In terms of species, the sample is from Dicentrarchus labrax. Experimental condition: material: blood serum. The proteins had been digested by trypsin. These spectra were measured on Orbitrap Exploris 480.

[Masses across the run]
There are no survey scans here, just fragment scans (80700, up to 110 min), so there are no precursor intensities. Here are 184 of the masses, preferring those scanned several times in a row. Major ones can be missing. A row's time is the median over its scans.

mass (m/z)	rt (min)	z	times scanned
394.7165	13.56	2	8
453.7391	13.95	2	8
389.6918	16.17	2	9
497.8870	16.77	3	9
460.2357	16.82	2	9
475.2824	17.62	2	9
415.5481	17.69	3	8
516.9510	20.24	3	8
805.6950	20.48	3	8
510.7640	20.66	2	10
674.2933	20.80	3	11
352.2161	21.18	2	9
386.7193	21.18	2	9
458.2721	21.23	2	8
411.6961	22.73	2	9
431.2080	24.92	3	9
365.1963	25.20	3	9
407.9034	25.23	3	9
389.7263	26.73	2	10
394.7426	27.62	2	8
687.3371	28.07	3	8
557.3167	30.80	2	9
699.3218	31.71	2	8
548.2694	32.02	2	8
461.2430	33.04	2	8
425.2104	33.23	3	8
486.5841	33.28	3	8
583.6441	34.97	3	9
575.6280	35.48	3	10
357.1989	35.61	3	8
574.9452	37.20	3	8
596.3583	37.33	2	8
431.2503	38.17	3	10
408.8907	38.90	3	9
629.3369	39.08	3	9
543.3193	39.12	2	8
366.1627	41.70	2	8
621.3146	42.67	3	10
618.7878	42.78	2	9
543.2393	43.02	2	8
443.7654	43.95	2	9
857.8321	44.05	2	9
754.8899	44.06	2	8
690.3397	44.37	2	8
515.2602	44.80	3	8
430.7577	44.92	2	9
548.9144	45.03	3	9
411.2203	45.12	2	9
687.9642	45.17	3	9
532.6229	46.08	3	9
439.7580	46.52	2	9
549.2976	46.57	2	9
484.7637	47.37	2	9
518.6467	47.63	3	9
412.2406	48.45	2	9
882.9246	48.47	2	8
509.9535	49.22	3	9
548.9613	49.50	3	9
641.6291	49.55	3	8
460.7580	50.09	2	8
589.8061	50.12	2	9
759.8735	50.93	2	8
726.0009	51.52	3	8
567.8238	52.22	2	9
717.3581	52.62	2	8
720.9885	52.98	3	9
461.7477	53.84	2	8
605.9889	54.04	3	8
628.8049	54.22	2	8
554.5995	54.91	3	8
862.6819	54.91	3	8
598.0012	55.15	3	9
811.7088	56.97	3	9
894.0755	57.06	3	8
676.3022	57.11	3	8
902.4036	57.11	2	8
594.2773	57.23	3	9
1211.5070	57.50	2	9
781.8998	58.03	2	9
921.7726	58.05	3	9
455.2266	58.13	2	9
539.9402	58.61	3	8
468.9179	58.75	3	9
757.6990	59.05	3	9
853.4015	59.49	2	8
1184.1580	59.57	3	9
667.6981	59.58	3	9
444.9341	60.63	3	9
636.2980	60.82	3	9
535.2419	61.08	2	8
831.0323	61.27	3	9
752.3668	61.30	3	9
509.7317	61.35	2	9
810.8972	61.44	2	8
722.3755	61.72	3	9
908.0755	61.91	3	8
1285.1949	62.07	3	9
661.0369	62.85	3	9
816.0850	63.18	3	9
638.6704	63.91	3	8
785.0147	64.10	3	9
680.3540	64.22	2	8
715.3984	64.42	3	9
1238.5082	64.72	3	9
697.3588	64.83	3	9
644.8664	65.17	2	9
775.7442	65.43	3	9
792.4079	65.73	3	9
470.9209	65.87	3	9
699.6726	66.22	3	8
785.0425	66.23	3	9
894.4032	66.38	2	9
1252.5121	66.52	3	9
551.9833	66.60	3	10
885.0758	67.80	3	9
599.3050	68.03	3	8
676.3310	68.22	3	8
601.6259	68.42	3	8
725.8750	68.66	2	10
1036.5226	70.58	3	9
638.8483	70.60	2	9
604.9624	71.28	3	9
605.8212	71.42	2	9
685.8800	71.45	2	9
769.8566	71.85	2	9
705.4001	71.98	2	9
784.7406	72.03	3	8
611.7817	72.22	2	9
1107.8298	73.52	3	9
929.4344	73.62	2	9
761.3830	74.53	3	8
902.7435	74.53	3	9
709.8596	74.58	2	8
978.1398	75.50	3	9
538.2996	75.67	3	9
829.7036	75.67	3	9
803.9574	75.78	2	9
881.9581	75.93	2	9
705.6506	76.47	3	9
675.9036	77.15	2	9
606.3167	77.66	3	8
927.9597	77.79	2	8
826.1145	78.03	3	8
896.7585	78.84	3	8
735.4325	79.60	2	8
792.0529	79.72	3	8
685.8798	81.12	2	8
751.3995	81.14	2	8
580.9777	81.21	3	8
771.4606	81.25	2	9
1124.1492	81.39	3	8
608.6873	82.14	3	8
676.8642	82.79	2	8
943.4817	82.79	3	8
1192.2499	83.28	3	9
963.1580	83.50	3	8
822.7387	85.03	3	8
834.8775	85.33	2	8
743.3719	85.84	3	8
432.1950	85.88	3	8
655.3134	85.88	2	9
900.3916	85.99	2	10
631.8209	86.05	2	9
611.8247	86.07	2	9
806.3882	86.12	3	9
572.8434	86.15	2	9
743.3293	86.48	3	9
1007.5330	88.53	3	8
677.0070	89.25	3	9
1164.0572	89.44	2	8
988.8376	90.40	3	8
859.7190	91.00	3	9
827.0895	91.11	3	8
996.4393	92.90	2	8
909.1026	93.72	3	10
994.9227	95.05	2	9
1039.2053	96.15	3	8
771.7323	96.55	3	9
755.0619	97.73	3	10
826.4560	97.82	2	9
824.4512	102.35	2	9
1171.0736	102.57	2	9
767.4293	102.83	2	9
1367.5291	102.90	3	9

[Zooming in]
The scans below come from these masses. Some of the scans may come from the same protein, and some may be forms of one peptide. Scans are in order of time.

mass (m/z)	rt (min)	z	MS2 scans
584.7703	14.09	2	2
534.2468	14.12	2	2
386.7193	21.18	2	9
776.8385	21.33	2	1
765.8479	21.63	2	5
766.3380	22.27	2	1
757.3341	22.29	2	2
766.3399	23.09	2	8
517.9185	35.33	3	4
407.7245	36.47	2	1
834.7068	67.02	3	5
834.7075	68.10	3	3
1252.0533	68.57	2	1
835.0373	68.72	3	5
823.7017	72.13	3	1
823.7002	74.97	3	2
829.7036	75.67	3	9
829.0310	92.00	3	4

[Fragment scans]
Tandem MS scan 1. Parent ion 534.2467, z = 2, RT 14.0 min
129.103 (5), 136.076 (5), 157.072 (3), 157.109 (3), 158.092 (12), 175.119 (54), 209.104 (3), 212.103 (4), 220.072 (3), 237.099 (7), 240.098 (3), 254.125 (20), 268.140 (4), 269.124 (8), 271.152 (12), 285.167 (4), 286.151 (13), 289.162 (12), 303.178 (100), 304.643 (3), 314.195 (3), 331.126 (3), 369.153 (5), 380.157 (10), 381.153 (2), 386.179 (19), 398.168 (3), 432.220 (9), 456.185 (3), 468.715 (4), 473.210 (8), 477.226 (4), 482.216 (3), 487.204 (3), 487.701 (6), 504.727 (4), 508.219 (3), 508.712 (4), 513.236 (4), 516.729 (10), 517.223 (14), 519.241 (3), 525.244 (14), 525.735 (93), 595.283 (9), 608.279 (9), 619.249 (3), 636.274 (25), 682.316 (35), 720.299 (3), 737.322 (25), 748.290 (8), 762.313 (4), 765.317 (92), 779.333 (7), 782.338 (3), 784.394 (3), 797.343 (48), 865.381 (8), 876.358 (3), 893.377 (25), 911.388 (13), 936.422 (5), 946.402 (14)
Shortlist:
1. NRDSYEQR (confidence 99%)
Peak annotations: imm(Y) at 136.076 | y1-H2O at 157.109 | y1-NH3 at 158.092 | y1 at 175.119 | b2-NH3 at 254.125 | b2 at 271.152 | y2-H2O at 285.167 | y2-NH3 at 286.151 | y2 at 303.178 | b3-NH3 at 369.153 | b3 at 386.179 | y3 at 432.220 | b4-NH3 at 456.185 | y7-NH3++ at 468.715 | b4 at 473.210 | y7++ at 477.226 | p-H2O++ at 525.244 | p-NH3++ at 525.735 | y4 at 595.283 | a5 at 608.279 | b5-NH3 at 619.249 | b5 at 636.274 | y5 at 682.316 | a6 at 737.322 | b6-NH3 at 748.290 | b6 at 765.317 | y6-H2O at 779.333 | y6 at 797.343 | a7 at 865.381 | b7-NH3 at 876.358 | b7 at 893.377 | y7-NH3 at 936.422

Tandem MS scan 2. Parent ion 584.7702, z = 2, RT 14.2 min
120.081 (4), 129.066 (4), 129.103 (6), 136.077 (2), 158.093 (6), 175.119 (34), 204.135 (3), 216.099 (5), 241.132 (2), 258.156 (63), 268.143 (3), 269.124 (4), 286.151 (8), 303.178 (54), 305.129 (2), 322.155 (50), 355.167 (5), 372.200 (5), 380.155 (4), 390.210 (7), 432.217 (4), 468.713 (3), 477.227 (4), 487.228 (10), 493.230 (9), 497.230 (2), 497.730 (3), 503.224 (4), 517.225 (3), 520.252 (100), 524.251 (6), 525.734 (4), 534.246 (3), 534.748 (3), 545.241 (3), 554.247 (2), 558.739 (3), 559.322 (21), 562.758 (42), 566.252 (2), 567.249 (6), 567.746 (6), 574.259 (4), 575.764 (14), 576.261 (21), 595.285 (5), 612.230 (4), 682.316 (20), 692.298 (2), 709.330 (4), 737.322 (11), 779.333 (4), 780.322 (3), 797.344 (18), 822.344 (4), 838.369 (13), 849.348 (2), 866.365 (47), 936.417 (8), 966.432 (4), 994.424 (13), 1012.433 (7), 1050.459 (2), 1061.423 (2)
Compared with scan 1, this peptide measures about 101.05 Da heavier. Shared peaks include that scan's y1, y2, y3, y4, y5, y6 and y7++. Moved by the same mass: that scan's b2 to 372.200 (b3 here), b3 to 487.228 (b4 here), b4 to 574.259 (b5 here), b5 to 737.322 (b6 here), b6 to 866.365 (b7 here).
Shortlist:
1. TNRDSYEQR (confidence 99%)
Peak annotations: imm(Y) at 136.077 | y1-NH3 at 158.093 | y1 at 175.119 | b2 at 216.099 | y2-NH3 at 286.151 | y2 at 303.178 | b3 at 372.200 | y3 at 432.217 | y7-NH3++ at 468.713 | y7++ at 477.227 | b4 at 487.228 | y8-NH3++ at 525.734 | y8++ at 534.246 | y8++ 13C at 534.748 | b5 at 574.259 | p-H2O++ at 575.764 | p-NH3++ at 576.261 | y4 at 595.285 | y5 at 682.316 | a6 at 709.330 | b6 at 737.322 | y6-H2O at 779.333 | y6-NH3 at 780.322 | y6 at 797.344 | a7 at 838.369 | b7 at 866.365 | y7-NH3 at 936.417 | a8 at 966.432 | b8 at 994.424 | y8-NH3 at 1050.459

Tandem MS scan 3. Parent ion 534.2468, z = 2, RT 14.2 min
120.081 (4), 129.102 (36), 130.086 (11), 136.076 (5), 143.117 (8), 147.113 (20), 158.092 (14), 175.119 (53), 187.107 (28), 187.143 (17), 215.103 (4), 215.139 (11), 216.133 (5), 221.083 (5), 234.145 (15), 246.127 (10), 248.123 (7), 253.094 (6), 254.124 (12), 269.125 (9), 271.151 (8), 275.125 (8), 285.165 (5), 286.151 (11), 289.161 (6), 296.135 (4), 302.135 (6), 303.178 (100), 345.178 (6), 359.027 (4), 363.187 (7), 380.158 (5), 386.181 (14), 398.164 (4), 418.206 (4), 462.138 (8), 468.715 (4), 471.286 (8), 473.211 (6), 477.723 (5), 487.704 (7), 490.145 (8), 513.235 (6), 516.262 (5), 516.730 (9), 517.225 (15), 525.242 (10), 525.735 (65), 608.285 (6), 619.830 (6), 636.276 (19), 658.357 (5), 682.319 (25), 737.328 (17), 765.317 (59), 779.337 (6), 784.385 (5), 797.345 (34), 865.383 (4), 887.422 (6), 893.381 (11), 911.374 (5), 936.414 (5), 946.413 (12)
The same precursor as scan 1 and at about the same time. The peaks in common include that scan's b4, b5, b6, b7, y1, y2, y5 and y6.
Shortlist:
1. NRDSYEQR (confidence 99%)
Peak annotations: imm(Y) at 136.076 | y1-NH3 at 158.092 | y1 at 175.119 | b2-NH3 at 254.124 | b2 at 271.151 | y2-NH3 at 286.151 | y2 at 303.178 | b3 at 386.181 | y7-NH3++ at 468.715 | b4 at 473.211 | p-H2O++ at 525.242 | p-NH3++ at 525.735 | b5 at 636.276 | y5 at 682.319 | a6 at 737.328 | b6 at 765.317 | y6-H2O at 779.337 | y6 at 797.345 | a7 at 865.383 | b7 at 893.381 | y7-NH3 at 936.414

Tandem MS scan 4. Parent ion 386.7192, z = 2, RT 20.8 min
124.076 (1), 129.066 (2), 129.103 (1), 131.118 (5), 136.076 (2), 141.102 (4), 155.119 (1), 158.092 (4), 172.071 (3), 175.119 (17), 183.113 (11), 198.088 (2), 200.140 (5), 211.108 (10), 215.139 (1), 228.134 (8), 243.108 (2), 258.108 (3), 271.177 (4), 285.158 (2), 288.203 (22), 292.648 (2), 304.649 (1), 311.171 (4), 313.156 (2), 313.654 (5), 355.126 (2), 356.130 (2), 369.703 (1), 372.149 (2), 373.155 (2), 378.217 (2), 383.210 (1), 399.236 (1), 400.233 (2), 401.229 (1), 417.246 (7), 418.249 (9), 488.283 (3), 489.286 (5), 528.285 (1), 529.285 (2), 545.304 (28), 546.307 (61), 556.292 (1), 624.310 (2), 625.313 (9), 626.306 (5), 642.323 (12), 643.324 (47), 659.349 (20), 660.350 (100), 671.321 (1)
Shortlist:
1. INGAEIR (confidence 80%)
2. LNGAEIR (confidence 15%)
The I/L forms fit the peaks equally well.
Peak annotations, taking the likeliest candidate: y1-NH3 at 158.092 | y1 at 175.119 | a2 at 200.140 | b2-NH3 at 211.108 | b2 at 228.134 | internal-NGA at 243.108 | internal-GAE at 258.108 | y2-NH3 at 271.177 | b3 at 285.158 | y2 at 288.203 | internal-NGAE at 372.149 | y3-H2O at 399.236 | y3 at 417.246 | y4 at 488.283 | y5 at 545.304 | y6-NH3 at 642.323 | y6 at 659.349

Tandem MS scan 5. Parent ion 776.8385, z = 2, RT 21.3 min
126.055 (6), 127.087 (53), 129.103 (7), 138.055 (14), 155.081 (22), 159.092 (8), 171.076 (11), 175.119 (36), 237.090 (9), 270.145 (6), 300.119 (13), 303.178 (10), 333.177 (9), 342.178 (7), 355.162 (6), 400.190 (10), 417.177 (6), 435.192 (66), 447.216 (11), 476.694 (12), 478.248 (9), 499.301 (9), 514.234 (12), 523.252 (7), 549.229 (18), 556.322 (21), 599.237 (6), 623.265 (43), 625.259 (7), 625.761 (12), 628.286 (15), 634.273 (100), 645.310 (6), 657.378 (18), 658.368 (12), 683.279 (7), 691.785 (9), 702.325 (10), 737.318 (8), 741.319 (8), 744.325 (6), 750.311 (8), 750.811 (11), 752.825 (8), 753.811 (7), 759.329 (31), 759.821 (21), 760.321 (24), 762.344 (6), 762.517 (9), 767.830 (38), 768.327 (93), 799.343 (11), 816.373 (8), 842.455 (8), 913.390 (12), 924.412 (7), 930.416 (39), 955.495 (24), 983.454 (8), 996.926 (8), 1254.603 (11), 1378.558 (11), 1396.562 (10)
Shortlist:
1. IGDSLDNNGNNNQR with a sodium ion in place of a proton (+21.982 Da) (unlocalised) (confidence 90%)
Peak annotations: y1 at 175.119 | y2 at 303.178 | b4-H2O at 355.162 | y3-NH3 at 400.190 | y4-NH3 at 514.234 | b6 at 623.265 | y11-H2O++ at 625.259 | y11-NH3++ at 625.761 | y5-NH3 at 628.286 | y11++ at 634.273 | y5 at 645.310 | y12-NH3++ at 683.279 | y12++ at 691.785 | y6 at 702.325 | b7 at 737.318 | p-H2O++ at 767.830 | p-NH3++ at 768.327 | y7-NH3 at 799.343 | y7 at 816.373 | y8-NH3 at 913.390 | y8 at 930.416 | b13 at 1378.558

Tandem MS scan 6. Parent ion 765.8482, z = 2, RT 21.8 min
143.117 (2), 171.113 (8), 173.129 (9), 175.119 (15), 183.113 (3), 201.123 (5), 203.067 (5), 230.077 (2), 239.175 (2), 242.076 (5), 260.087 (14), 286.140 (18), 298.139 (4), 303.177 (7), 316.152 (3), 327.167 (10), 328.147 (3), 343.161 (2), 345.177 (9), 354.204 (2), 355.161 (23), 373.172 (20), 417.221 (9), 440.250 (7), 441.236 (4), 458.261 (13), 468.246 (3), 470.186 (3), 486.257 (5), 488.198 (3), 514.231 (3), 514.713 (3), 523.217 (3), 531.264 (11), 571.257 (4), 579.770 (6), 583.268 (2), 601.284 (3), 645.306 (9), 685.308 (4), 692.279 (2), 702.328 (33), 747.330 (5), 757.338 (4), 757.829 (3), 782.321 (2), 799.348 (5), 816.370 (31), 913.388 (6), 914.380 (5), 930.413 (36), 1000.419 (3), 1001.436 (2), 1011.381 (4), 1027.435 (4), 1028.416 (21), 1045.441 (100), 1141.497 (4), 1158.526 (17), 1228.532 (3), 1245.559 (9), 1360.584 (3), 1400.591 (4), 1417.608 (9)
Against scan 5, this peptide measures about 21.98 Da lighter. Recurring here: that scan's y1, y2, y5, y6, y7 and y8. Shifted by that mass: that scan's b6 to 601.284.
Shortlist:
1. IGDSLDNNGNNNQR (confidence 99%)
Peak annotations: a2 at 143.117 | b2 at 171.113 | internal-SL-CO at 173.129 | y1 at 175.119 | internal-SL-H2O at 183.113 | internal-SL at 201.123 | internal-DS at 203.067 | internal-DN at 230.077 | internal-GDS-H2O at 242.076 | internal-GDS at 260.087 | b3 at 286.140 | internal-DSL-H2O at 298.139 | y2 at 303.177 | internal-DSL at 316.152 | internal-LDN at 343.161 | a4 at 345.177 | b4-H2O at 355.161 | b4 at 373.172 | y3 at 417.221 | a5 at 458.261 | b5-H2O at 468.246 | b5 at 486.257 | y9-NH3++ at 514.713 | y4 at 531.264 | y10-NH3++ at 571.257 | y10++ at 579.770 | b6-H2O at 583.268 | b6 at 601.284 | y5 at 645.306 | y6-NH3 at 685.308 | y6 at 702.328 | p-NH3++ at 757.338 | y7-NH3 at 799.348 | y7 at 816.370 | y8-NH3 at 913.388 | y8 at 930.413 | y9-H2O at 1027.435 | y9-NH3 at 1028.416 | y9 at 1045.441 | y10-NH3 at 1141.497 | y10 at 1158.526 | y11 at 1245.559 | y12 at 1360.584 | y13-NH3 at 1400.591 | y13 at 1417.608

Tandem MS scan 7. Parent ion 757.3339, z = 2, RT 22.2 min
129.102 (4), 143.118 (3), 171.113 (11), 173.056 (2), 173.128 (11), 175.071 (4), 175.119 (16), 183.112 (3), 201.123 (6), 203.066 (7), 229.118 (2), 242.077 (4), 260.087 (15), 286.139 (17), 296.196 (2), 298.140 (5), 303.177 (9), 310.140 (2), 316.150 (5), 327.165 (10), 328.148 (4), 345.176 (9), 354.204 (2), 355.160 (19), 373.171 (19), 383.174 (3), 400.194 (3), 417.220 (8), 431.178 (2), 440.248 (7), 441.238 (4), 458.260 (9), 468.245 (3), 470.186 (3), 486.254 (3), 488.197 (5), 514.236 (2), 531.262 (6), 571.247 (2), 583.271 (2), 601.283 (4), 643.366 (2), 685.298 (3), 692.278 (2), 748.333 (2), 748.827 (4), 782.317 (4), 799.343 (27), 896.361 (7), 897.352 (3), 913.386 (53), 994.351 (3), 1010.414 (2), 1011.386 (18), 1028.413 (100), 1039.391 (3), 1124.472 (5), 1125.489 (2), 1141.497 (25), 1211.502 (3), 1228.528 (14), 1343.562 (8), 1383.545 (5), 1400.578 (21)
Compared with scan 6, the neutral mass is about 17.03 Da lighter. Recurring here: scan 6's b3, b4, b5, b6, y1, y2, y3 and y4. Shifted by that mass: that scan's y6 to 685.298, y7 to 799.343, y8 to 913.386, y9 to 1028.413, y10 to 1141.497.
Shortlist:
1. IGDSLDNNGN[Ammonia-loss]NNQR (confidence 50%)
2. IGDSLDNN[Ammonia-loss]GNNNQR (confidence 15%)
3. another sequence or form (confidence 35%)
Localization is not certain.
Peak annotations, taking the likeliest candidate: a2 at 143.118 | b2 at 171.113 | internal-GD at 173.056 | internal-SL-CO at 173.128 | internal-DS-CO at 175.071 | y1 at 175.119 | internal-SL-H2O at 183.112 | internal-SL at 201.123 | internal-DS at 203.066 | internal-LD at 229.118 | internal-GDS-H2O at 242.077 | internal-GDS at 260.087 | b3 at 286.139 | internal-DSL-H2O at 298.140 | y2 at 303.177 | internal-DSL at 316.150 | a4 at 345.176 | b4-H2O at 355.160 | b4 at 373.171 | y3-NH3 at 400.194 | y3 at 417.220 | internal-DSLD at 431.178 | a5 at 458.260 | b5-H2O at 468.245 | b5 at 486.254 | y4-NH3 at 514.236 | y4 at 531.262 | y10++ at 571.247 | b6-H2O at 583.271 | b6 at 601.283 | y6 at 685.298 | y13-NH3++ at 692.278 | p-H2O++ at 748.333 | p-NH3++ at 748.827 | y7-NH3 at 782.317 | y7 at 799.343 | y8-NH3 at 896.361 | y8 at 913.386 | y9-NH3 at 1011.386 | y9 at 1028.413 | y10-NH3 at 1124.472 | y10 at 1141.497 | y11 at 1228.528 | y12 at 1343.562 | y13-NH3 at 1383.545 | y13 at 1400.578

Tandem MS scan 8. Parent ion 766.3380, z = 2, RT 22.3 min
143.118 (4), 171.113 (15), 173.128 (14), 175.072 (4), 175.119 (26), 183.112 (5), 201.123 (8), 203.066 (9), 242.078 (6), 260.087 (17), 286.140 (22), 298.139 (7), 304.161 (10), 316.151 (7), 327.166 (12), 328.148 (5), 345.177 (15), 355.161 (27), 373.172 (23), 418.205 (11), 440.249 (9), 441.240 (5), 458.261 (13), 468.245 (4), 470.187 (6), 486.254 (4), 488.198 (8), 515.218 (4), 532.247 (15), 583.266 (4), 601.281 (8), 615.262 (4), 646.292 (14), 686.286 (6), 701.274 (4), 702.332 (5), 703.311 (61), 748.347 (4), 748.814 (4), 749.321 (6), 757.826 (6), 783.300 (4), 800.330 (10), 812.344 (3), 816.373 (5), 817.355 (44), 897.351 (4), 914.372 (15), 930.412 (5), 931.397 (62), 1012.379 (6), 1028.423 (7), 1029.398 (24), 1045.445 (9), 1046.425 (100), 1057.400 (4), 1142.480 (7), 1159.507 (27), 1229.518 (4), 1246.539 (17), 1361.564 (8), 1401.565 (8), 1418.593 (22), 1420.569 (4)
Compared with scan 6, this peptide measures about 0.98 Da heavier. Recurring here: that scan's b2, b3, b4, b5, b6 and y1. Moved by the same mass: scan 6's y2 to 304.161, y3 to 418.205, y4 to 532.247, y5 to 646.292, y6 to 703.311.
Shortlist:
1. IGDSLDNNGNNNQ[Deamidated]R (confidence 98%)
Peak annotations: a2 at 143.118 | b2 at 171.113 | internal-SL-CO at 173.128 | internal-DS-CO at 175.072 | y1 at 175.119 | internal-SL-H2O at 183.112 | internal-SL at 201.123 | internal-DS at 203.066 | internal-GDS-H2O at 242.078 | internal-GDS at 260.087 | b3 at 286.140 | internal-DSL-H2O at 298.139 | y2 at 304.161 | internal-DSL at 316.151 | a4 at 345.177 | b4-H2O at 355.161 | b4 at 373.172 | y3 at 418.205 | a5 at 458.261 | b5-H2O at 468.245 | b5 at 486.254 | y4-NH3 at 515.218 | y4 at 532.247 | b6-H2O at 583.266 | b6 at 601.281 | y11-NH3++ at 615.262 | y5 at 646.292 | y6-NH3 at 686.286 | y6 at 703.311 | p-NH3++ at 757.826 | y7-NH3 at 800.330 | b8-NH3 at 812.344 | y7 at 817.355 | y8-NH3 at 914.372 | y8 at 931.397 | y9-H2O at 1028.423 | y9-NH3 at 1029.398 | y9 at 1046.425 | y10-NH3 at 1142.480 | y10 at 1159.507 | y11-NH3 at 1229.518 | y11 at 1246.539 | y12 at 1361.564 | y13-NH3 at 1401.565 | y13 at 1418.593

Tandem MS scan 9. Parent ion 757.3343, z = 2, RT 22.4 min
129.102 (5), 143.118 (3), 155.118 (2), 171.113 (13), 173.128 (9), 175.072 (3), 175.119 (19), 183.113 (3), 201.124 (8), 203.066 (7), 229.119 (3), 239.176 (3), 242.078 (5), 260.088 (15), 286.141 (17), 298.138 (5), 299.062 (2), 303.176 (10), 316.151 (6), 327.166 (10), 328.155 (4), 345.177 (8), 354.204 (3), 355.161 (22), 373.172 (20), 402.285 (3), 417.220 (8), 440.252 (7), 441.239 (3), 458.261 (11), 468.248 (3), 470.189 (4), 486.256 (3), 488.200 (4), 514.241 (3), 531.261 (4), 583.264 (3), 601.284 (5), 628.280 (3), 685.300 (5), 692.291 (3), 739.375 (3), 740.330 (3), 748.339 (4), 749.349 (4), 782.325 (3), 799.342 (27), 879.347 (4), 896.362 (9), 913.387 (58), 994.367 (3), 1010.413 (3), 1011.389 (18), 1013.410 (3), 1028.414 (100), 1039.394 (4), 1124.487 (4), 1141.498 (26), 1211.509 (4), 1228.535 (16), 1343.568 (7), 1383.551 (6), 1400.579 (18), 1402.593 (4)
Relative to scan 6, the neutral mass is about 17.03 Da lighter. Recurring here: that scan's b3, b4, b5, b6, y1, y2, y3 and y4. Moved by the same mass: scan 6's y5 to 628.280, y6 to 685.300, y7 to 799.342, y8 to 913.387, y9 to 1028.414.
Shortlist:
1. IGDSLDNNGN[Ammonia-loss]NNQR (confidence 65%)
2. IGDSLDNNGNN[Ammonia-loss]NQR (confidence 5%)
3. another sequence or form (confidence 30%)
Localization is not certain.
Peak annotations, taking the likeliest candidate: a2 at 143.118 | b2 at 171.113 | internal-SL-CO at 173.128 | internal-DS-CO at 175.072 | y1 at 175.119 | internal-SL-H2O at 183.113 | internal-SL at 201.124 | internal-DS at 203.066 | internal-LD at 229.119 | internal-GDS-H2O at 242.078 | internal-GDS at 260.088 | b3 at 286.141 | internal-DSL-H2O at 298.138 | y2 at 303.176 | internal-DSL at 316.151 | a4 at 345.177 | b4-H2O at 355.161 | b4 at 373.172 | y3 at 417.220 | a5 at 458.261 | b5-H2O at 468.248 | b5 at 486.256 | y4-NH3 at 514.241 | y4 at 531.261 | b6 at 601.284 | y5 at 628.280 | y6 at 685.300 | y7-NH3 at 782.325 | y7 at 799.342 | y8-NH3 at 896.362 | y8 at 913.387 | y9-H2O at 1010.413 | y9-NH3 at 1011.389 | y9 at 1028.414 | y10 at 1141.498 | y11 at 1228.535 | y12 at 1343.568 | y13-NH3 at 1383.551 | y13 at 1400.579

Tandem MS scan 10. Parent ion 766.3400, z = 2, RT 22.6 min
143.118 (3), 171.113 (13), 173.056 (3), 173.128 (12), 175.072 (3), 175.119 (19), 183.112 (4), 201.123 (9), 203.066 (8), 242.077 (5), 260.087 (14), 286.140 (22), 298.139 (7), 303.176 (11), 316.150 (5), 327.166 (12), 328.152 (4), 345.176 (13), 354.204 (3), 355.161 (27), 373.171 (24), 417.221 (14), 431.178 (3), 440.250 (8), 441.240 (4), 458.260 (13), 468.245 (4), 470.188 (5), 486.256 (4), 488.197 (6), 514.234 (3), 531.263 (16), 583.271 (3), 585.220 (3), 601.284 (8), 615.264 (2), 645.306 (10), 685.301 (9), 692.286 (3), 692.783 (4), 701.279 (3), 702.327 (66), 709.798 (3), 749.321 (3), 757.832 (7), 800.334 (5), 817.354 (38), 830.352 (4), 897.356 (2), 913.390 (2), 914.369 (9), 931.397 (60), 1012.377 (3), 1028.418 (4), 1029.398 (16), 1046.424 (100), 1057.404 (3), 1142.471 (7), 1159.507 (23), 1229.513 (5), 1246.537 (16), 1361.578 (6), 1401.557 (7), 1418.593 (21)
Same precursor as scan 8 and at about the same time. A modification may sit on another residue here, which would move the fragments between the two sites. Shared peaks include scan 8's y1, y7, y8, y9, y10, y11, y12 and y13.
Shortlist:
1. IGDSLDNN[Deamidated]GNNNQR (confidence 99%)
Peak annotations: a2 at 143.118 | b2 at 171.113 | internal-GD at 173.056 | internal-SL-CO at 173.128 | internal-DS-CO at 175.072 | y1 at 175.119 | internal-SL-H2O at 183.112 | internal-SL at 201.123 | internal-DS at 203.066 | internal-GDS-H2O at 242.077 | internal-GDS at 260.087 | b3 at 286.140 | internal-DSL-H2O at 298.139 | y2 at 303.176 | internal-DSL at 316.150 | a4 at 345.176 | b4-H2O at 355.161 | b4 at 373.171 | y3 at 417.221 | internal-DSLD at 431.178 | a5 at 458.260 | b5-H2O at 468.245 | b5 at 486.256 | y4-NH3 at 514.234 | y4 at 531.263 | b6-H2O at 583.271 | b6 at 601.284 | y11-NH3++ at 615.264 | y5 at 645.306 | y6-NH3 at 685.301 | y13-NH3++ at 701.279 | y6 at 702.327 | y13++ at 709.798 | p-NH3++ at 757.832 | y7-NH3 at 800.334 | y7 at 817.354 | b8 at 830.352 | y8-NH3 at 914.369 | y8 at 931.397 | y9-H2O at 1028.418 | y9-NH3 at 1029.398 | y9 at 1046.424 | y10 at 1159.507 | b12 at 1229.513 | y11 at 1246.537 | y12 at 1361.578 | y13-NH3 at 1401.557 | y13 at 1418.593

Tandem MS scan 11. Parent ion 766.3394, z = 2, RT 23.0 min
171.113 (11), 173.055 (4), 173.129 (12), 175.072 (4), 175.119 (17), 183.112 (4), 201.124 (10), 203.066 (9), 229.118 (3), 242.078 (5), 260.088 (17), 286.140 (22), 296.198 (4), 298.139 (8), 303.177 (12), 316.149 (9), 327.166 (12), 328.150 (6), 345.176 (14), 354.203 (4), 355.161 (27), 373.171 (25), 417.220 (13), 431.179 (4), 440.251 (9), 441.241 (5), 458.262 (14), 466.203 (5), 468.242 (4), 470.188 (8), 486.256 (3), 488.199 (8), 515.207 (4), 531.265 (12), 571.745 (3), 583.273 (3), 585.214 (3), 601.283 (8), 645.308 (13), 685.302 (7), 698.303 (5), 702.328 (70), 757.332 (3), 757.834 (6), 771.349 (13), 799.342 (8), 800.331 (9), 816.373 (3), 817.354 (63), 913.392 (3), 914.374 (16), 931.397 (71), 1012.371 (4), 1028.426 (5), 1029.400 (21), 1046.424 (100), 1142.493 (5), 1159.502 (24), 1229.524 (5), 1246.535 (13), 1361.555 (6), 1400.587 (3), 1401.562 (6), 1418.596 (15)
Same precursor as scan 10 and at about the same time. Shared peaks include that scan's y5, y6, y7, y8, y9, y10, y11 and y13.
Shortlist:
1. IGDSLDNN[Deamidated]GNNNQR (confidence 99%)
Peak annotations: b2 at 171.113 | internal-GD at 173.055 | internal-SL-CO at 173.129 | internal-DS-CO at 175.072 | y1 at 175.119 | internal-SL-H2O at 183.112 | internal-SL at 201.124 | internal-DS at 203.066 | internal-LD at 229.118 | internal-GDS-H2O at 242.078 | internal-GDS at 260.088 | b3 at 286.140 | internal-DSL-H2O at 298.139 | y2 at 303.177 | internal-DSL at 316.149 | a4 at 345.176 | b4-H2O at 355.161 | b4 at 373.171 | y3 at 417.220 | internal-DSLD at 431.179 | a5 at 458.262 | y8++ at 466.203 | b5-H2O at 468.242 | b5 at 486.256 | y9-NH3++ at 515.207 | y4 at 531.265 | y10-NH3++ at 571.745 | b6-H2O at 583.273 | b6 at 601.283 | y5 at 645.308 | y6-NH3 at 685.302 | b7-NH3 at 698.303 | y6 at 702.328 | p-H2O++ at 757.332 | p-NH3++ at 757.834 | y7-NH3 at 800.331 | y7 at 817.354 | y8-NH3 at 914.374 | y8 at 931.397 | y9-NH3 at 1029.400 | y9 at 1046.424 | y10 at 1159.502 | y11 at 1246.535 | y13-H2O at 1400.587 | y13-NH3 at 1401.562 | y13 at 1418.596

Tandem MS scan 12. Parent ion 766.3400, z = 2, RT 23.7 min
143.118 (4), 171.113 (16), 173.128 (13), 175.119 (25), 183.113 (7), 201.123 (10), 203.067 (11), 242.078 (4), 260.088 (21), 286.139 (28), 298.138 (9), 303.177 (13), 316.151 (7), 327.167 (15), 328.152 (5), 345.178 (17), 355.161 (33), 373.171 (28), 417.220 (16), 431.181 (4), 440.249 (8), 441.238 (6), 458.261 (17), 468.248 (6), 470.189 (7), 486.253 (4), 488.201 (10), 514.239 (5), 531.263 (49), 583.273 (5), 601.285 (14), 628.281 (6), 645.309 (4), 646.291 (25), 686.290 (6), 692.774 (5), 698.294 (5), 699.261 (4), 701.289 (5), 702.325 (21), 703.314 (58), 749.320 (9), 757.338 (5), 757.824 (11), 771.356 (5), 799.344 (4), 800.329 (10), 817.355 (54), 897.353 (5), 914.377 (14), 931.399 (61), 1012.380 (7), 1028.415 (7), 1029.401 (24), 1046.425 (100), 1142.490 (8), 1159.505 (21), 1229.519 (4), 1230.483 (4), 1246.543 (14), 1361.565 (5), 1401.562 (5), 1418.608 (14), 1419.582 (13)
Same precursor as scan 10. A modification may sit on another residue here, which would move the fragments between the two sites. Recurring here: scan 10's y3, y4, y7, y8, y9, y10, y11 and y12.
Shortlist:
1. IGDSLDNNGN[Deamidated]NNQR (confidence 85%)
2. IGDSLDNN[Deamidated]GNNNQR (confidence 15%)
Localization is not certain.
Peak annotations, taking the likeliest candidate: a2 at 143.118 | b2 at 171.113 | internal-SL-CO at 173.128 | y1 at 175.119 | internal-SL-H2O at 183.113 | internal-SL at 201.123 | internal-DS at 203.067 | internal-GDS-H2O at 242.078 | internal-GDS at 260.088 | b3 at 286.139 | internal-DSL-H2O at 298.138 | y2 at 303.177 | internal-DSL at 316.151 | a4 at 345.178 | b4-H2O at 355.161 | b4 at 373.171 | y3 at 417.220 | internal-DSLD at 431.181 | a5 at 458.261 | b5-H2O at 468.248 | b5 at 486.253 | y4-NH3 at 514.239 | y4 at 531.263 | b6-H2O at 583.273 | b6 at 601.285 | y5 at 646.291 | y6-NH3 at 686.290 | b7-NH3 at 698.294 | y13-NH3++ at 701.289 | y6 at 703.314 | p-H2O++ at 757.338 | p-NH3++ at 757.824 | y7-NH3 at 800.329 | y7 at 817.355 | y8-NH3 at 914.377 | y8 at 931.399 | y9-H2O at 1028.415 | y9-NH3 at 1029.401 | y9 at 1046.425 | y10-NH3 at 1142.490 | y10 at 1159.505 | y11 at 1246.543 | y12 at 1361.565 | y13-NH3 at 1401.562

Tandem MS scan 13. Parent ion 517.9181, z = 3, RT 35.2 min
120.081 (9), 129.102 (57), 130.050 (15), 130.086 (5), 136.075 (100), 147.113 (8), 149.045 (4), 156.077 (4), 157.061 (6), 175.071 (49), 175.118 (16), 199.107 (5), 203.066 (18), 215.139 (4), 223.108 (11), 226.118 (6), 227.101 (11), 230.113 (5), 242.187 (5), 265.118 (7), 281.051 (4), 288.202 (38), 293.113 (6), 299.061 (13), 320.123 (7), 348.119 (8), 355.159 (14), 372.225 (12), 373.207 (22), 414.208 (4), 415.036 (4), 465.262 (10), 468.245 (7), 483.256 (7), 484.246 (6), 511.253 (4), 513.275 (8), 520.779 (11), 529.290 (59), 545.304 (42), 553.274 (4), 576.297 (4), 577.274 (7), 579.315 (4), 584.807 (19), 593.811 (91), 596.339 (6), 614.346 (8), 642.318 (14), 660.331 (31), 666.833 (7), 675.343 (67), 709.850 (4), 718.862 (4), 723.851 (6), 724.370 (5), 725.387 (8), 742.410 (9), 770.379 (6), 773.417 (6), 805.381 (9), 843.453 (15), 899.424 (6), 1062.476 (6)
Shortlist:
1. DSYEQRIN[Deamidated]GAEIR (confidence 99%)
Peak annotations: imm(Y) at 136.075 | a2 at 175.071 | y1 at 175.118 | b2 at 203.066 | internal-YE-CO at 265.118 | y2 at 288.202 | internal-YE at 293.113 | b3-H2O at 348.119 | internal-EQR at 414.208 | y8++ at 465.262 | internal-QRIN[Deamidated] at 513.275 | y9-NH3++ at 520.779 | y9++ at 529.290 | y5 at 545.304 | internal-YEQR at 577.274 | y10-H2O++ at 584.807 | y10++ at 593.811 | y6-H2O at 642.318 | y6 at 660.331 | y11-NH3++ at 666.833 | y11++ at 675.343 | y12-H2O++ at 709.850 | y12++ at 718.862 | y7 at 773.417

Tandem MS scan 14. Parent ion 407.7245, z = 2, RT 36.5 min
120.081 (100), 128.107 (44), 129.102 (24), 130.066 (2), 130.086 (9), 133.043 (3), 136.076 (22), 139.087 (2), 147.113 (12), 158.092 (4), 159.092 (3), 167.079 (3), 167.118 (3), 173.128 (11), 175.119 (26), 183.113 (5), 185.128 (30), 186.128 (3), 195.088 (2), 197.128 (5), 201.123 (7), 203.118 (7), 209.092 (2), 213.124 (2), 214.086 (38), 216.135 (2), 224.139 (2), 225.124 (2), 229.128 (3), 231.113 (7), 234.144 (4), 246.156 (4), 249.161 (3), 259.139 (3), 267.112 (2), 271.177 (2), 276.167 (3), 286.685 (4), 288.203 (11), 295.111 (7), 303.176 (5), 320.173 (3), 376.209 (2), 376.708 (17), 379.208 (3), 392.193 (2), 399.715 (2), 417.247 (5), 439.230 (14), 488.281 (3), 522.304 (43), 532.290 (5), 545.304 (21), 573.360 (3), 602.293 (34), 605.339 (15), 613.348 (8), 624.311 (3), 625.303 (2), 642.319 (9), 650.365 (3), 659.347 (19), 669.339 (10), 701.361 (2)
Relative to scan 13, the neutral mass is about 737.30 Da lighter. Shared peaks include scan 13's y1, y2 and y5.
Shortlist:
1. [Acetyl]-INGAEIR (confidence 80%)
2. [Acetyl]-LNGAEIR (confidence 5%)
The I/L forms fit the peaks equally well.
Peak annotations, taking the likeliest candidate: a1 at 128.107 | y1-NH3 at 158.092 | y1 at 175.119 | y2-NH3 at 271.177 | y2 at 288.203 | y3 at 417.247 | y4 at 488.281 | y5 at 545.304 | y6-NH3 at 642.319 | y6 at 659.347

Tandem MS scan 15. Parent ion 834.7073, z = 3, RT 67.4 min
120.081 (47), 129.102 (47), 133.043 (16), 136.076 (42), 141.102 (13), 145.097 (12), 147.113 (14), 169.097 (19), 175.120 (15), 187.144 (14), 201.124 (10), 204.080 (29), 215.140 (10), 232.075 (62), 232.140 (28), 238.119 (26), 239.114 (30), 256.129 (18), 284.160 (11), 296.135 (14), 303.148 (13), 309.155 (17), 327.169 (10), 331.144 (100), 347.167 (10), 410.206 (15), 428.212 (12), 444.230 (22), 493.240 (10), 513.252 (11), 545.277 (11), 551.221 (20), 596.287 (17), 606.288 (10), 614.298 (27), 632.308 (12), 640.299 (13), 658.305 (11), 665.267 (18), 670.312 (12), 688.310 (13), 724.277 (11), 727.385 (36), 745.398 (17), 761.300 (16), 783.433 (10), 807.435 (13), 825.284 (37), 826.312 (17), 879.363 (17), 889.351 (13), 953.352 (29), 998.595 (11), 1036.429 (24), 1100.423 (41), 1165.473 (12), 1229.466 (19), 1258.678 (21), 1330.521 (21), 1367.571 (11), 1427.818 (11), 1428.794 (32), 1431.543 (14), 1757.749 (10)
Shortlist:
1. C[Carbamidomethyl]AVITSIPASATTEFQC[Carbamidomethyl]NGM[Oxidation]DGR (confidence 99%)
Peak annotations: imm(F) at 120.081 | a1 at 133.043 | internal-PA-CO at 141.102 | internal-PA at 169.097 | y1 at 175.120 | internal-IT-CO at 187.144 | internal-SI at 201.124 | a2 at 204.080 | internal-IT at 215.140 | b2 at 232.075 | y2 at 232.140 | internal-PAS-H2O at 238.119 | internal-PAS at 256.129 | a3 at 303.148 | internal-PASA at 327.169 | b3 at 331.144 | y3 at 347.167 | internal-PASAT at 428.212 | b4 at 444.230 | b5 at 545.277 | y5 at 551.221 | b6-H2O at 614.298 | b6 at 632.308 | y6 at 665.267 | b7-H2O at 727.385 | b7 at 745.398 | y7-CH4SO at 761.300 | y7 at 825.284 | y16++ at 879.363 | y8 at 953.352 | y9-CH4SO at 1036.429 | y9 at 1100.423 | y10-CH4SO at 1165.473 | y10 at 1229.466 | y11 at 1330.521 | y12-CH4SO at 1367.571 | y12 at 1431.543 | y16 at 1757.749

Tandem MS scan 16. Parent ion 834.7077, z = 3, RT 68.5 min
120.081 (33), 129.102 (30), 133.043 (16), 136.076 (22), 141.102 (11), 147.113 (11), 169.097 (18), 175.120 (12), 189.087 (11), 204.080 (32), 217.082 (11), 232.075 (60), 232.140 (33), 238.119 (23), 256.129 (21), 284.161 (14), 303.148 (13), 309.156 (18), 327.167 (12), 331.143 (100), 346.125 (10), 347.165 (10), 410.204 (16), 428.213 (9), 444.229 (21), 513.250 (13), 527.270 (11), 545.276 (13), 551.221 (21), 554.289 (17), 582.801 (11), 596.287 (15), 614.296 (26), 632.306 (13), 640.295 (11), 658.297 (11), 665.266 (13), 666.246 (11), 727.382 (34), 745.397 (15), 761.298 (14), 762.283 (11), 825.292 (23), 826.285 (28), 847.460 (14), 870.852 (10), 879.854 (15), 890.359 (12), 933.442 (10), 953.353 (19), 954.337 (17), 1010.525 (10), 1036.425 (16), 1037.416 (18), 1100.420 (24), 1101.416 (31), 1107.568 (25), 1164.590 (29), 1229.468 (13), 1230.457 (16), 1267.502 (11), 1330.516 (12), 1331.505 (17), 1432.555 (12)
Same precursor as scan 15. Shared peaks include scan 15's y3, y5, y6, y7, y8, y9, y10 and y11.
Shortlist:
1. C[Carbamidomethyl]AVITSIPASATTEFQC[Carbamidomethyl]NGM[Oxidation]DGR (confidence 99%)
Peak annotations: imm(F) at 120.081 | a1 at 133.043 | internal-PA-CO at 141.102 | internal-PA at 169.097 | y1 at 175.120 | internal-TS at 189.087 | a2 at 204.080 | b2 at 232.075 | y2 at 232.140 | internal-PAS-H2O at 238.119 | internal-PAS at 256.129 | a3 at 303.148 | internal-PASA at 327.167 | b3 at 331.143 | y3 at 347.165 | internal-PASAT at 428.213 | b4 at 444.229 | b5-H2O at 527.270 | b5 at 545.276 | y5 at 551.221 | b6-H2O at 614.296 | b6 at 632.306 | y6 at 665.266 | b7-H2O at 727.382 | b7 at 745.397 | y7-CH4SO at 761.298 | y7 at 825.292 | y16-NH3++ at 870.852 | y8 at 953.353 | y9-CH4SO at 1036.425 | y9 at 1100.420 | y9 13C at 1101.416 | y10 at 1229.468 | y11 at 1330.516

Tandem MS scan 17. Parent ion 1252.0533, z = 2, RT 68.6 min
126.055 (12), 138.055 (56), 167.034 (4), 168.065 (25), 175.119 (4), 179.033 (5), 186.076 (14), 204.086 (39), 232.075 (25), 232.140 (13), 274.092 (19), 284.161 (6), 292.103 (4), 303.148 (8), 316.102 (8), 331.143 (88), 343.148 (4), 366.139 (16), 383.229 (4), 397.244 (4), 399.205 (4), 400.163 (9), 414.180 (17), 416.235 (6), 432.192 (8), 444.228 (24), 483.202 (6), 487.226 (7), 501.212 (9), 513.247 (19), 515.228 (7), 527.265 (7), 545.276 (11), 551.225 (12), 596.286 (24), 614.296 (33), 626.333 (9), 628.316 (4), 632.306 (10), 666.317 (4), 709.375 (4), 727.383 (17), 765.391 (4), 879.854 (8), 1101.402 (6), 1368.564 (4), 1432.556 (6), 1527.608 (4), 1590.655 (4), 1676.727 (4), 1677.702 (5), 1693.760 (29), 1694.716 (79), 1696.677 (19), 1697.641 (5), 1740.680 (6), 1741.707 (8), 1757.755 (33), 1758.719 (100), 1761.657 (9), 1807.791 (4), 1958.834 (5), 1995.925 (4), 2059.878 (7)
Relative to scan 16, the neutral mass is about 0.99 Da heavier. The peaks in common include scan 16's b2, b3, b4, b5, b6, y1, y2 and y5. Moved by the same mass: scan 16's y9 to 1101.402.
Shortlist:
1. C[Carbamidomethyl]AVITSIPASATTEFQC[Carbamidomethyl]N[Deamidated]GM[Oxidation]DGR (confidence 85%)
2. C[Carbamidomethyl]AVITSIPASATTEFQ[Deamidated]C[Carbamidomethyl]NGM[Oxidation]DGR (confidence 10%)
Localization is not certain.
Peak annotations, taking the likeliest candidate: y1 at 175.119 | b2 at 232.075 | y2 at 232.140 | a3 at 303.148 | b3 at 331.143 | a4 at 416.235 | b4 at 444.228 | y5-CH4SO at 487.226 | b5-H2O at 527.265 | b5 at 545.276 | y5 at 551.225 | b6-H2O at 614.296 | b6 at 632.306 | b7-H2O at 727.383 | y16++ at 879.854 | y9 at 1101.402 | y12 at 1432.556 | y16-CH4SO at 1694.716 | y16-H2O at 1740.680 | y16 at 1758.719 | y17-CH4SO at 1807.791 | y18 at 1958.834 | y19 at 2059.878

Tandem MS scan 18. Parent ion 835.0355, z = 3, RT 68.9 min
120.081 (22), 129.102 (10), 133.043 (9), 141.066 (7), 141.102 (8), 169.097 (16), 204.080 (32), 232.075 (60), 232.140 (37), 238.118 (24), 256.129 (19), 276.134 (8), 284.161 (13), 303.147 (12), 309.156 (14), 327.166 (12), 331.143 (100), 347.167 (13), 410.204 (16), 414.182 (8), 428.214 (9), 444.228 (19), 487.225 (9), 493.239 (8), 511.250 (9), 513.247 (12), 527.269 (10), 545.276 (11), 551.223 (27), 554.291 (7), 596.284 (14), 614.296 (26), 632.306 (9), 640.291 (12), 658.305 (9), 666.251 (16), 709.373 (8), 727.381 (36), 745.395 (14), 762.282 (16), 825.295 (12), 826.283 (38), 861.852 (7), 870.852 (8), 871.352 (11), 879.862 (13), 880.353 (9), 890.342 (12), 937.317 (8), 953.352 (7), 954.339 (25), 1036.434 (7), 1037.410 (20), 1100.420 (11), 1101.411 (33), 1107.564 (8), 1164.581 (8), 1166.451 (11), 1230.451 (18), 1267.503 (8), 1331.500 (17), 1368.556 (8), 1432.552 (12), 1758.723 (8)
Same neutral mass as scan 17, at another charge and at about the same time. The peaks in common include that scan's b5, b6, y2, y5, y9, y12, y16 and y16++.
Shortlist:
1. C[Carbamidomethyl]AVITSIPASATTEFQC[Carbamidomethyl]N[Deamidated]GM[Oxidation]DGR (confidence 99%)
Peak annotations: imm(F) at 120.081 | a1 at 133.043 | internal-PA-CO at 141.102 | internal-PA at 169.097 | a2 at 204.080 | b2 at 232.075 | y2 at 232.140 | internal-PAS-H2O at 238.118 | internal-PAS at 256.129 | internal-FQ at 276.134 | a3 at 303.147 | internal-PASA at 327.166 | b3 at 331.143 | y3 at 347.167 | internal-PASAT at 428.214 | b4 at 444.228 | y5-CH4SO at 487.225 | b5-H2O at 527.269 | b5 at 545.276 | y5 at 551.223 | b6-H2O at 614.296 | b6 at 632.306 | y6 at 666.251 | b7-H2O at 727.381 | b7 at 745.395 | y7-CH4SO at 762.282 | y7 at 826.283 | y16-H2O++ at 870.852 | y16-NH3++ at 871.352 | y16++ at 879.862 | y8-CH4SO at 890.342 | y8-NH3 at 937.317 | y8 at 954.339 | y9-CH4SO at 1037.410 | y9 at 1101.411 | y10-CH4SO at 1166.451 | y10 at 1230.451 | y11-CH4SO at 1267.503 | y11 at 1331.500 | y12-CH4SO at 1368.556 | y12 at 1432.552 | y16 at 1758.723

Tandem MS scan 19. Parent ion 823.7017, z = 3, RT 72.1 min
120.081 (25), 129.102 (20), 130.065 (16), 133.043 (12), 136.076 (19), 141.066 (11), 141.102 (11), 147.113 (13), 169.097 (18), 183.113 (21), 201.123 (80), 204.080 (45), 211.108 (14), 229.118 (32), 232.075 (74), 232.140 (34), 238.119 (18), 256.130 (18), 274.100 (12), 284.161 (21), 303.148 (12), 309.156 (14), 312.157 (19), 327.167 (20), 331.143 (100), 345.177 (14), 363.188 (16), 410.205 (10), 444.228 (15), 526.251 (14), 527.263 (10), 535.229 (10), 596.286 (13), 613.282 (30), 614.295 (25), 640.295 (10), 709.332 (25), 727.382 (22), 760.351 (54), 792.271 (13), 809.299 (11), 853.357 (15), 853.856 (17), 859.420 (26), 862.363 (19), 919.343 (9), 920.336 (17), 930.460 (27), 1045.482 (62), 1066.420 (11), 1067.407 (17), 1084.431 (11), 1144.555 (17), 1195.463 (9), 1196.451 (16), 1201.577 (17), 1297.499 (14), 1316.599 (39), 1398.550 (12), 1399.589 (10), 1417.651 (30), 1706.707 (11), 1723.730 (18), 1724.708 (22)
Shortlist:
1. C[Carbamidomethyl]AVITSIPASATTEFQ[Ammonia-loss]C[Carbamidomethyl]NGMDGR (confidence 30%)
2. C[Carbamidomethyl]AVITSIPASATTEFQC[Carbamidomethyl]N[Ammonia-loss]GMDGR (confidence 25%)
3. another sequence or form (confidence 45%)
Localization is not certain.
Peak annotations, taking the likeliest candidate: imm(F) at 120.081 | a1 at 133.043 | a2 at 204.080 | b2 at 232.075 | y2 at 232.140 | internal-PAS-H2O at 238.119 | internal-PAS at 256.130 | a3 at 303.148 | internal-PASA at 327.167 | b3 at 331.143 | b4 at 444.228 | b5-H2O at 527.263 | y5 at 535.229 | b6-H2O at 614.295 | b7-H2O at 727.382 | y7-NH3 at 792.271 | y7 at 809.299 | y16-H2O++ at 853.856 | y8 at 920.336 | y9 at 1067.407 | y10 at 1196.451 | y11 at 1297.499 | y12 at 1398.550 | y16-H2O at 1706.707 | y16 at 1724.708

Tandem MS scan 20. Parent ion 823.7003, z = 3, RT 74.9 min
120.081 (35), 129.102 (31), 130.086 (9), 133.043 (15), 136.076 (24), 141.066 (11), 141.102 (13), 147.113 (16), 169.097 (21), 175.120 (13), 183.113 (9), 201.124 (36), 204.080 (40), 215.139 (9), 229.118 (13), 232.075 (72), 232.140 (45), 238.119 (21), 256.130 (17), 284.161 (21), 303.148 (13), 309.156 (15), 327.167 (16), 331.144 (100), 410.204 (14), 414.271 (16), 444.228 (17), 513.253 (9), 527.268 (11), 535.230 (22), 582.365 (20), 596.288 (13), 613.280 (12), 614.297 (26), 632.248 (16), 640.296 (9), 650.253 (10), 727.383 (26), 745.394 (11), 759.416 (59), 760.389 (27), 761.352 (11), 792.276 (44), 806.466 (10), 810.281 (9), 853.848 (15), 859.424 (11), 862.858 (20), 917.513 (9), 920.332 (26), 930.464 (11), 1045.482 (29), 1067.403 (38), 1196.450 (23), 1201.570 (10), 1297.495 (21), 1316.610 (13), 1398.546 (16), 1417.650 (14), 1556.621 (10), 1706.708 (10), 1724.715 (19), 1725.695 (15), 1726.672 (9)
Against scan 15, this peptide measures about 33.02 Da lighter. The peaks in common include that scan's b2, b3, b4, b7, y1 and y2. Shifted by that mass: scan 15's y6 to 632.248, y7 to 792.276, y8 to 920.332, y9 to 1067.403, y10 to 1196.450.
Shortlist:
1. C[Carbamidomethyl]AVITSIPASATTEFQC[Carbamidomethyl]N[Ammonia-loss]GMDGR (confidence 75%)
2. another sequence or form (confidence 25%)
Peak annotations: imm(F) at 120.081 | a1 at 133.043 | internal-PA-CO at 141.102 | internal-PA at 169.097 | y1 at 175.120 | internal-SI-H2O at 183.113 | internal-SI at 201.124 | a2 at 204.080 | internal-IT at 215.139 | b2 at 232.075 | y2 at 232.140 | internal-PAS-H2O at 238.119 | internal-PAS at 256.130 | a3 at 303.148 | internal-PASA at 327.167 | b3 at 331.144 | b4 at 444.228 | b5-H2O at 527.268 | y5 at 535.230 | b6-H2O at 614.297 | y6 at 632.248 | b7-H2O at 727.383 | b7 at 745.394 | y7 at 792.276 | y16-H2O++ at 853.848 | y16++ at 862.858 | y8 at 920.332 | y9 at 1067.403 | y10 at 1196.450 | y11 at 1297.495 | y12 at 1398.546 | y14 at 1556.621 | y16-H2O at 1706.708 | y16 at 1724.715

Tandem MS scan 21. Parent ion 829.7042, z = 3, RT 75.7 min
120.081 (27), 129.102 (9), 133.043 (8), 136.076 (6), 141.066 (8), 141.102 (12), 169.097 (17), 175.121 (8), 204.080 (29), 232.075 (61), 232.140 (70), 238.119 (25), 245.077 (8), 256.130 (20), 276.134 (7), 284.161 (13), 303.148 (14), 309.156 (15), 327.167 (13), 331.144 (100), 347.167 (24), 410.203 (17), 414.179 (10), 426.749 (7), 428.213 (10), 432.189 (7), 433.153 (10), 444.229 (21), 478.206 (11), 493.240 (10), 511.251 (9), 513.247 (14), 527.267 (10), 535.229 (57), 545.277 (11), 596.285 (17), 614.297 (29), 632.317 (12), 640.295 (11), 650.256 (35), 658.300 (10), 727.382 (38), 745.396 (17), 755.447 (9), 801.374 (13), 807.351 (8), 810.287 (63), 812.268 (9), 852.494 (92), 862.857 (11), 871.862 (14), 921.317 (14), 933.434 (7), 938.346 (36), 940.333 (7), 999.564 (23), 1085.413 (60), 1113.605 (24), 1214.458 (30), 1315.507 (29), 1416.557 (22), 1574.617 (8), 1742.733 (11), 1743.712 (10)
Compared with scan 18, the neutral mass is about 15.99 Da lighter. The peaks in common include that scan's b2, b3, b4, b5, b7, y2 and y3. Shifted by that mass: that scan's y5 to 535.229, y6 to 650.256, y7 to 810.287, y8 to 938.346, y9 to 1085.413.
Shortlist:
1. C[Carbamidomethyl]AVITSIPASATTEFQC[Carbamidomethyl]N[Deamidated]GMDGR (confidence 99%)
Peak annotations: imm(F) at 120.081 | a1 at 133.043 | internal-PA-CO at 141.102 | internal-PA at 169.097 | y1 at 175.121 | a2 at 204.080 | b2 at 232.075 | y2 at 232.140 | internal-PAS-H2O at 238.119 | internal-PAS at 256.130 | internal-FQ at 276.134 | a3 at 303.148 | internal-PASA at 327.167 | b3 at 331.144 | y3 at 347.167 | internal-PASAT at 428.213 | b4 at 444.229 | y4 at 478.206 | b5-H2O at 527.267 | y5 at 535.229 | b5 at 545.277 | b6-H2O at 614.297 | y6 at 650.256 | b7-H2O at 727.382 | b7 at 745.396 | y7 at 810.287 | y16-H2O++ at 862.857 | y16++ at 871.862 | y8-NH3 at 921.317 | y8 at 938.346 | y9 at 1085.413 | y10 at 1214.458 | y11 at 1315.507 | y12 at 1416.557 | y14 at 1574.617

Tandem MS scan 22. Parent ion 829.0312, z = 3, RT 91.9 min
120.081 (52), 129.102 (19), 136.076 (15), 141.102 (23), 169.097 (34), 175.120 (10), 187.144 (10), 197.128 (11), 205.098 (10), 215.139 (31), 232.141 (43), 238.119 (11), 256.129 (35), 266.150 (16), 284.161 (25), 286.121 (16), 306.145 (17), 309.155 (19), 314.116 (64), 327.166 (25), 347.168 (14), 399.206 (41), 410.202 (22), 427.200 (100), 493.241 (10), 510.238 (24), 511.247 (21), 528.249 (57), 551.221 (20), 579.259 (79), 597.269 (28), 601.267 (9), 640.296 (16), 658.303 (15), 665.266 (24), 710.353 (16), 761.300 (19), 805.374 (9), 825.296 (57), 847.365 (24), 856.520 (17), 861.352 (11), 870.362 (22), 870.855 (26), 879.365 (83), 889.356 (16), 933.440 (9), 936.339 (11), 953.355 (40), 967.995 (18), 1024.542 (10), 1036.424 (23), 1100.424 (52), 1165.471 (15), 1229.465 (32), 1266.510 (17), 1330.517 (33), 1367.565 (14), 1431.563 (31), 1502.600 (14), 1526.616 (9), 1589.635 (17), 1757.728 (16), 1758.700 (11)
Against scan 15, this peptide measures about 17.03 Da lighter. Recurring here: scan 15's y7, y8, y9, y10, y11, y12, y16 and y16++. Shifted by that mass: that scan's b3 to 314.116, b4 to 427.200, b5 to 528.249.
Shortlist:
1. C[Pyro-carbamidomethyl]AVITSIPASATTEFQC[Carbamidomethyl]NGM[Oxidation]DGR (confidence 70%)
2. another sequence or form (confidence 30%)
Peak annotations: imm(F) at 120.081 | internal-PA-CO at 141.102 | internal-PA at 169.097 | y1 at 175.120 | internal-IT-CO at 187.144 | internal-IT-H2O at 197.128 | internal-IT at 215.139 | y2 at 232.141 | internal-PAS-H2O at 238.119 | internal-PAS at 256.129 | a3 at 286.121 | b3 at 314.116 | internal-PASA at 327.166 | y3 at 347.168 | a4 at 399.206 | b4 at 427.200 | b5-H2O at 510.238 | b5 at 528.249 | y5 at 551.221 | b6-H2O at 597.269 | y6-CH4SO at 601.267 | y6 at 665.266 | b7-H2O at 710.353 | y7-CH4SO at 761.300 | y7 at 825.296 | y16-CH4SO++ at 847.365 | y16-H2O++ at 870.362 | y16-NH3++ at 870.855 | y16++ at 879.365 | y8-CH4SO at 889.356 | y8-NH3 at 936.339 | y8 at 953.355 | y9-CH4SO at 1036.424 | y9 at 1100.424 | y10-CH4SO at 1165.471 | y10 at 1229.465 | y11-CH4SO at 1266.510 | y11 at 1330.517 | y12-CH4SO at 1367.565 | y12 at 1431.563 | y13 at 1502.600 | y14 at 1589.635 | y16 at 1757.728

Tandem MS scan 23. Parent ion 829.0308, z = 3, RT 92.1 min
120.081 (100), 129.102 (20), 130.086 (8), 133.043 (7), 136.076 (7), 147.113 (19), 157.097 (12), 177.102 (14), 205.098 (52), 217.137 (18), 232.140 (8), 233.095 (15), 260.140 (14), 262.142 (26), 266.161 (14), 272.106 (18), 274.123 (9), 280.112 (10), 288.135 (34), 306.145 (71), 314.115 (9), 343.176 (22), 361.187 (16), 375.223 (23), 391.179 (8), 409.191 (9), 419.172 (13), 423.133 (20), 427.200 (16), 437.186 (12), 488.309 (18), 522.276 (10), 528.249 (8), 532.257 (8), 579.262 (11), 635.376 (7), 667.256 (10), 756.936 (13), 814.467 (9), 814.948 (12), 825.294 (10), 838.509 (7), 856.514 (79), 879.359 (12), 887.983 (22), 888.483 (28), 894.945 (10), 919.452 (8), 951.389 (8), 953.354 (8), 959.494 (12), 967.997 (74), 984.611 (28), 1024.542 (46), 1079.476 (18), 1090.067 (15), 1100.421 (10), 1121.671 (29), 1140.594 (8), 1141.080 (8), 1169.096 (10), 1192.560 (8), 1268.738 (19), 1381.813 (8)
Shortlist:
1. C[Pyro-carbamidomethyl]AVITSIPASATTEFQC[Carbamidomethyl]NGM[Oxidation]DGR (confidence 40%)
2. another sequence or form (confidence 60%)
Peak annotations: imm(F) at 120.081 | imm(C(cam)) at 133.043 | y2 at 232.140 | b3 at 314.115 | b4-H2O at 409.191 | b4 at 427.200 | b5 at 528.249 | y7 at 825.294 | y16++ at 879.359 | y8 at 953.354 | y9 at 1100.421

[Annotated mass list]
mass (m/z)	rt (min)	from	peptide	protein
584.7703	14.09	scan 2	TNRDSYEQR	Fucose binding lectin (B5AXH0)
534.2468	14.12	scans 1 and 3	NRDSYEQR	Fucose binding lectin (B5AXH0)
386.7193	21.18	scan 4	INGAEIR (I or L uncertain)	Fucose binding lectin (B5AXH0)
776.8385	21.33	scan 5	IGDSLDNNGNNNQR with a sodium ion in place of a proton (+21.982 Da); the site is not settled	Fucose binding lectin (B5AXH0)
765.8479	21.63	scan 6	IGDSLDNNGNNNQR	Fucose binding lectin (B5AXH0)
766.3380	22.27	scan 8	IGDSLDNNGNNNQ[Deamidated]R	Fucose binding lectin (B5AXH0)
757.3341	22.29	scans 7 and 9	IGDSLDNNGN[Ammonia-loss]NNQR (uncertain)	Fucose binding lectin (B5AXH0), if the peptide is right
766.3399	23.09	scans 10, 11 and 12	IGDSLDNN[Deamidated]GNNNQR	Fucose binding lectin (B5AXH0)
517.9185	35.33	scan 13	DSYEQRIN[Deamidated]GAEIR	Fucose binding lectin (B5AXH0)
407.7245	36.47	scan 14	[Acetyl]-INGAEIR (I or L uncertain)	Fucose binding lectin (B5AXH0)
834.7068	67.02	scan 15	C[Carbamidomethyl]AVITSIPASATTEFQC[Carbamidomethyl]NGM[Oxidation]DGR	Fucose binding lectin (B5AXH0)
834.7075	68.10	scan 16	C[Carbamidomethyl]AVITSIPASATTEFQC[Carbamidomethyl]NGM[Oxidation]DGR	Fucose binding lectin (B5AXH0)
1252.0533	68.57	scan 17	C[Carbamidomethyl]AVITSIPASATTEFQC[Carbamidomethyl]N[Deamidated]GM[Oxidation]DGR (site uncertain)	Fucose binding lectin (B5AXH0)
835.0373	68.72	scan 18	C[Carbamidomethyl]AVITSIPASATTEFQC[Carbamidomethyl]N[Deamidated]GM[Oxidation]DGR	Fucose binding lectin (B5AXH0)
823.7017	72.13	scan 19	C[Carbamidomethyl]AVITSIPASATTEFQ[Ammonia-loss]C[Carbamidomethyl]NGMDGR (only a guess)	Fucose binding lectin (B5AXH0), if the peptide is right
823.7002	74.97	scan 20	C[Carbamidomethyl]AVITSIPASATTEFQC[Carbamidomethyl]N[Ammonia-loss]GMDGR (uncertain)	Fucose binding lectin (B5AXH0), if the peptide is right
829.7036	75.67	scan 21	C[Carbamidomethyl]AVITSIPASATTEFQC[Carbamidomethyl]N[Deamidated]GMDGR	Fucose binding lectin (B5AXH0)
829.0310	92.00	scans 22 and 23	C[Pyro-carbamidomethyl]AVITSIPASATTEFQC[Carbamidomethyl]NGM[Oxidation]DGR (uncertain)	Fucose binding lectin (B5AXH0), if the peptide is right

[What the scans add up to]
- Scans 1, 2, 3, 4, 5, 6, 8, 10, 11, 12, 13, 14, 15, 16, 17, 18 and 21: 6 peptides of Fucose binding lectin (B5AXH0). These scans cover residues 233-285 of its 311 residues. Scans 7, 9, 19, 20, 22 and 23 may belong here too.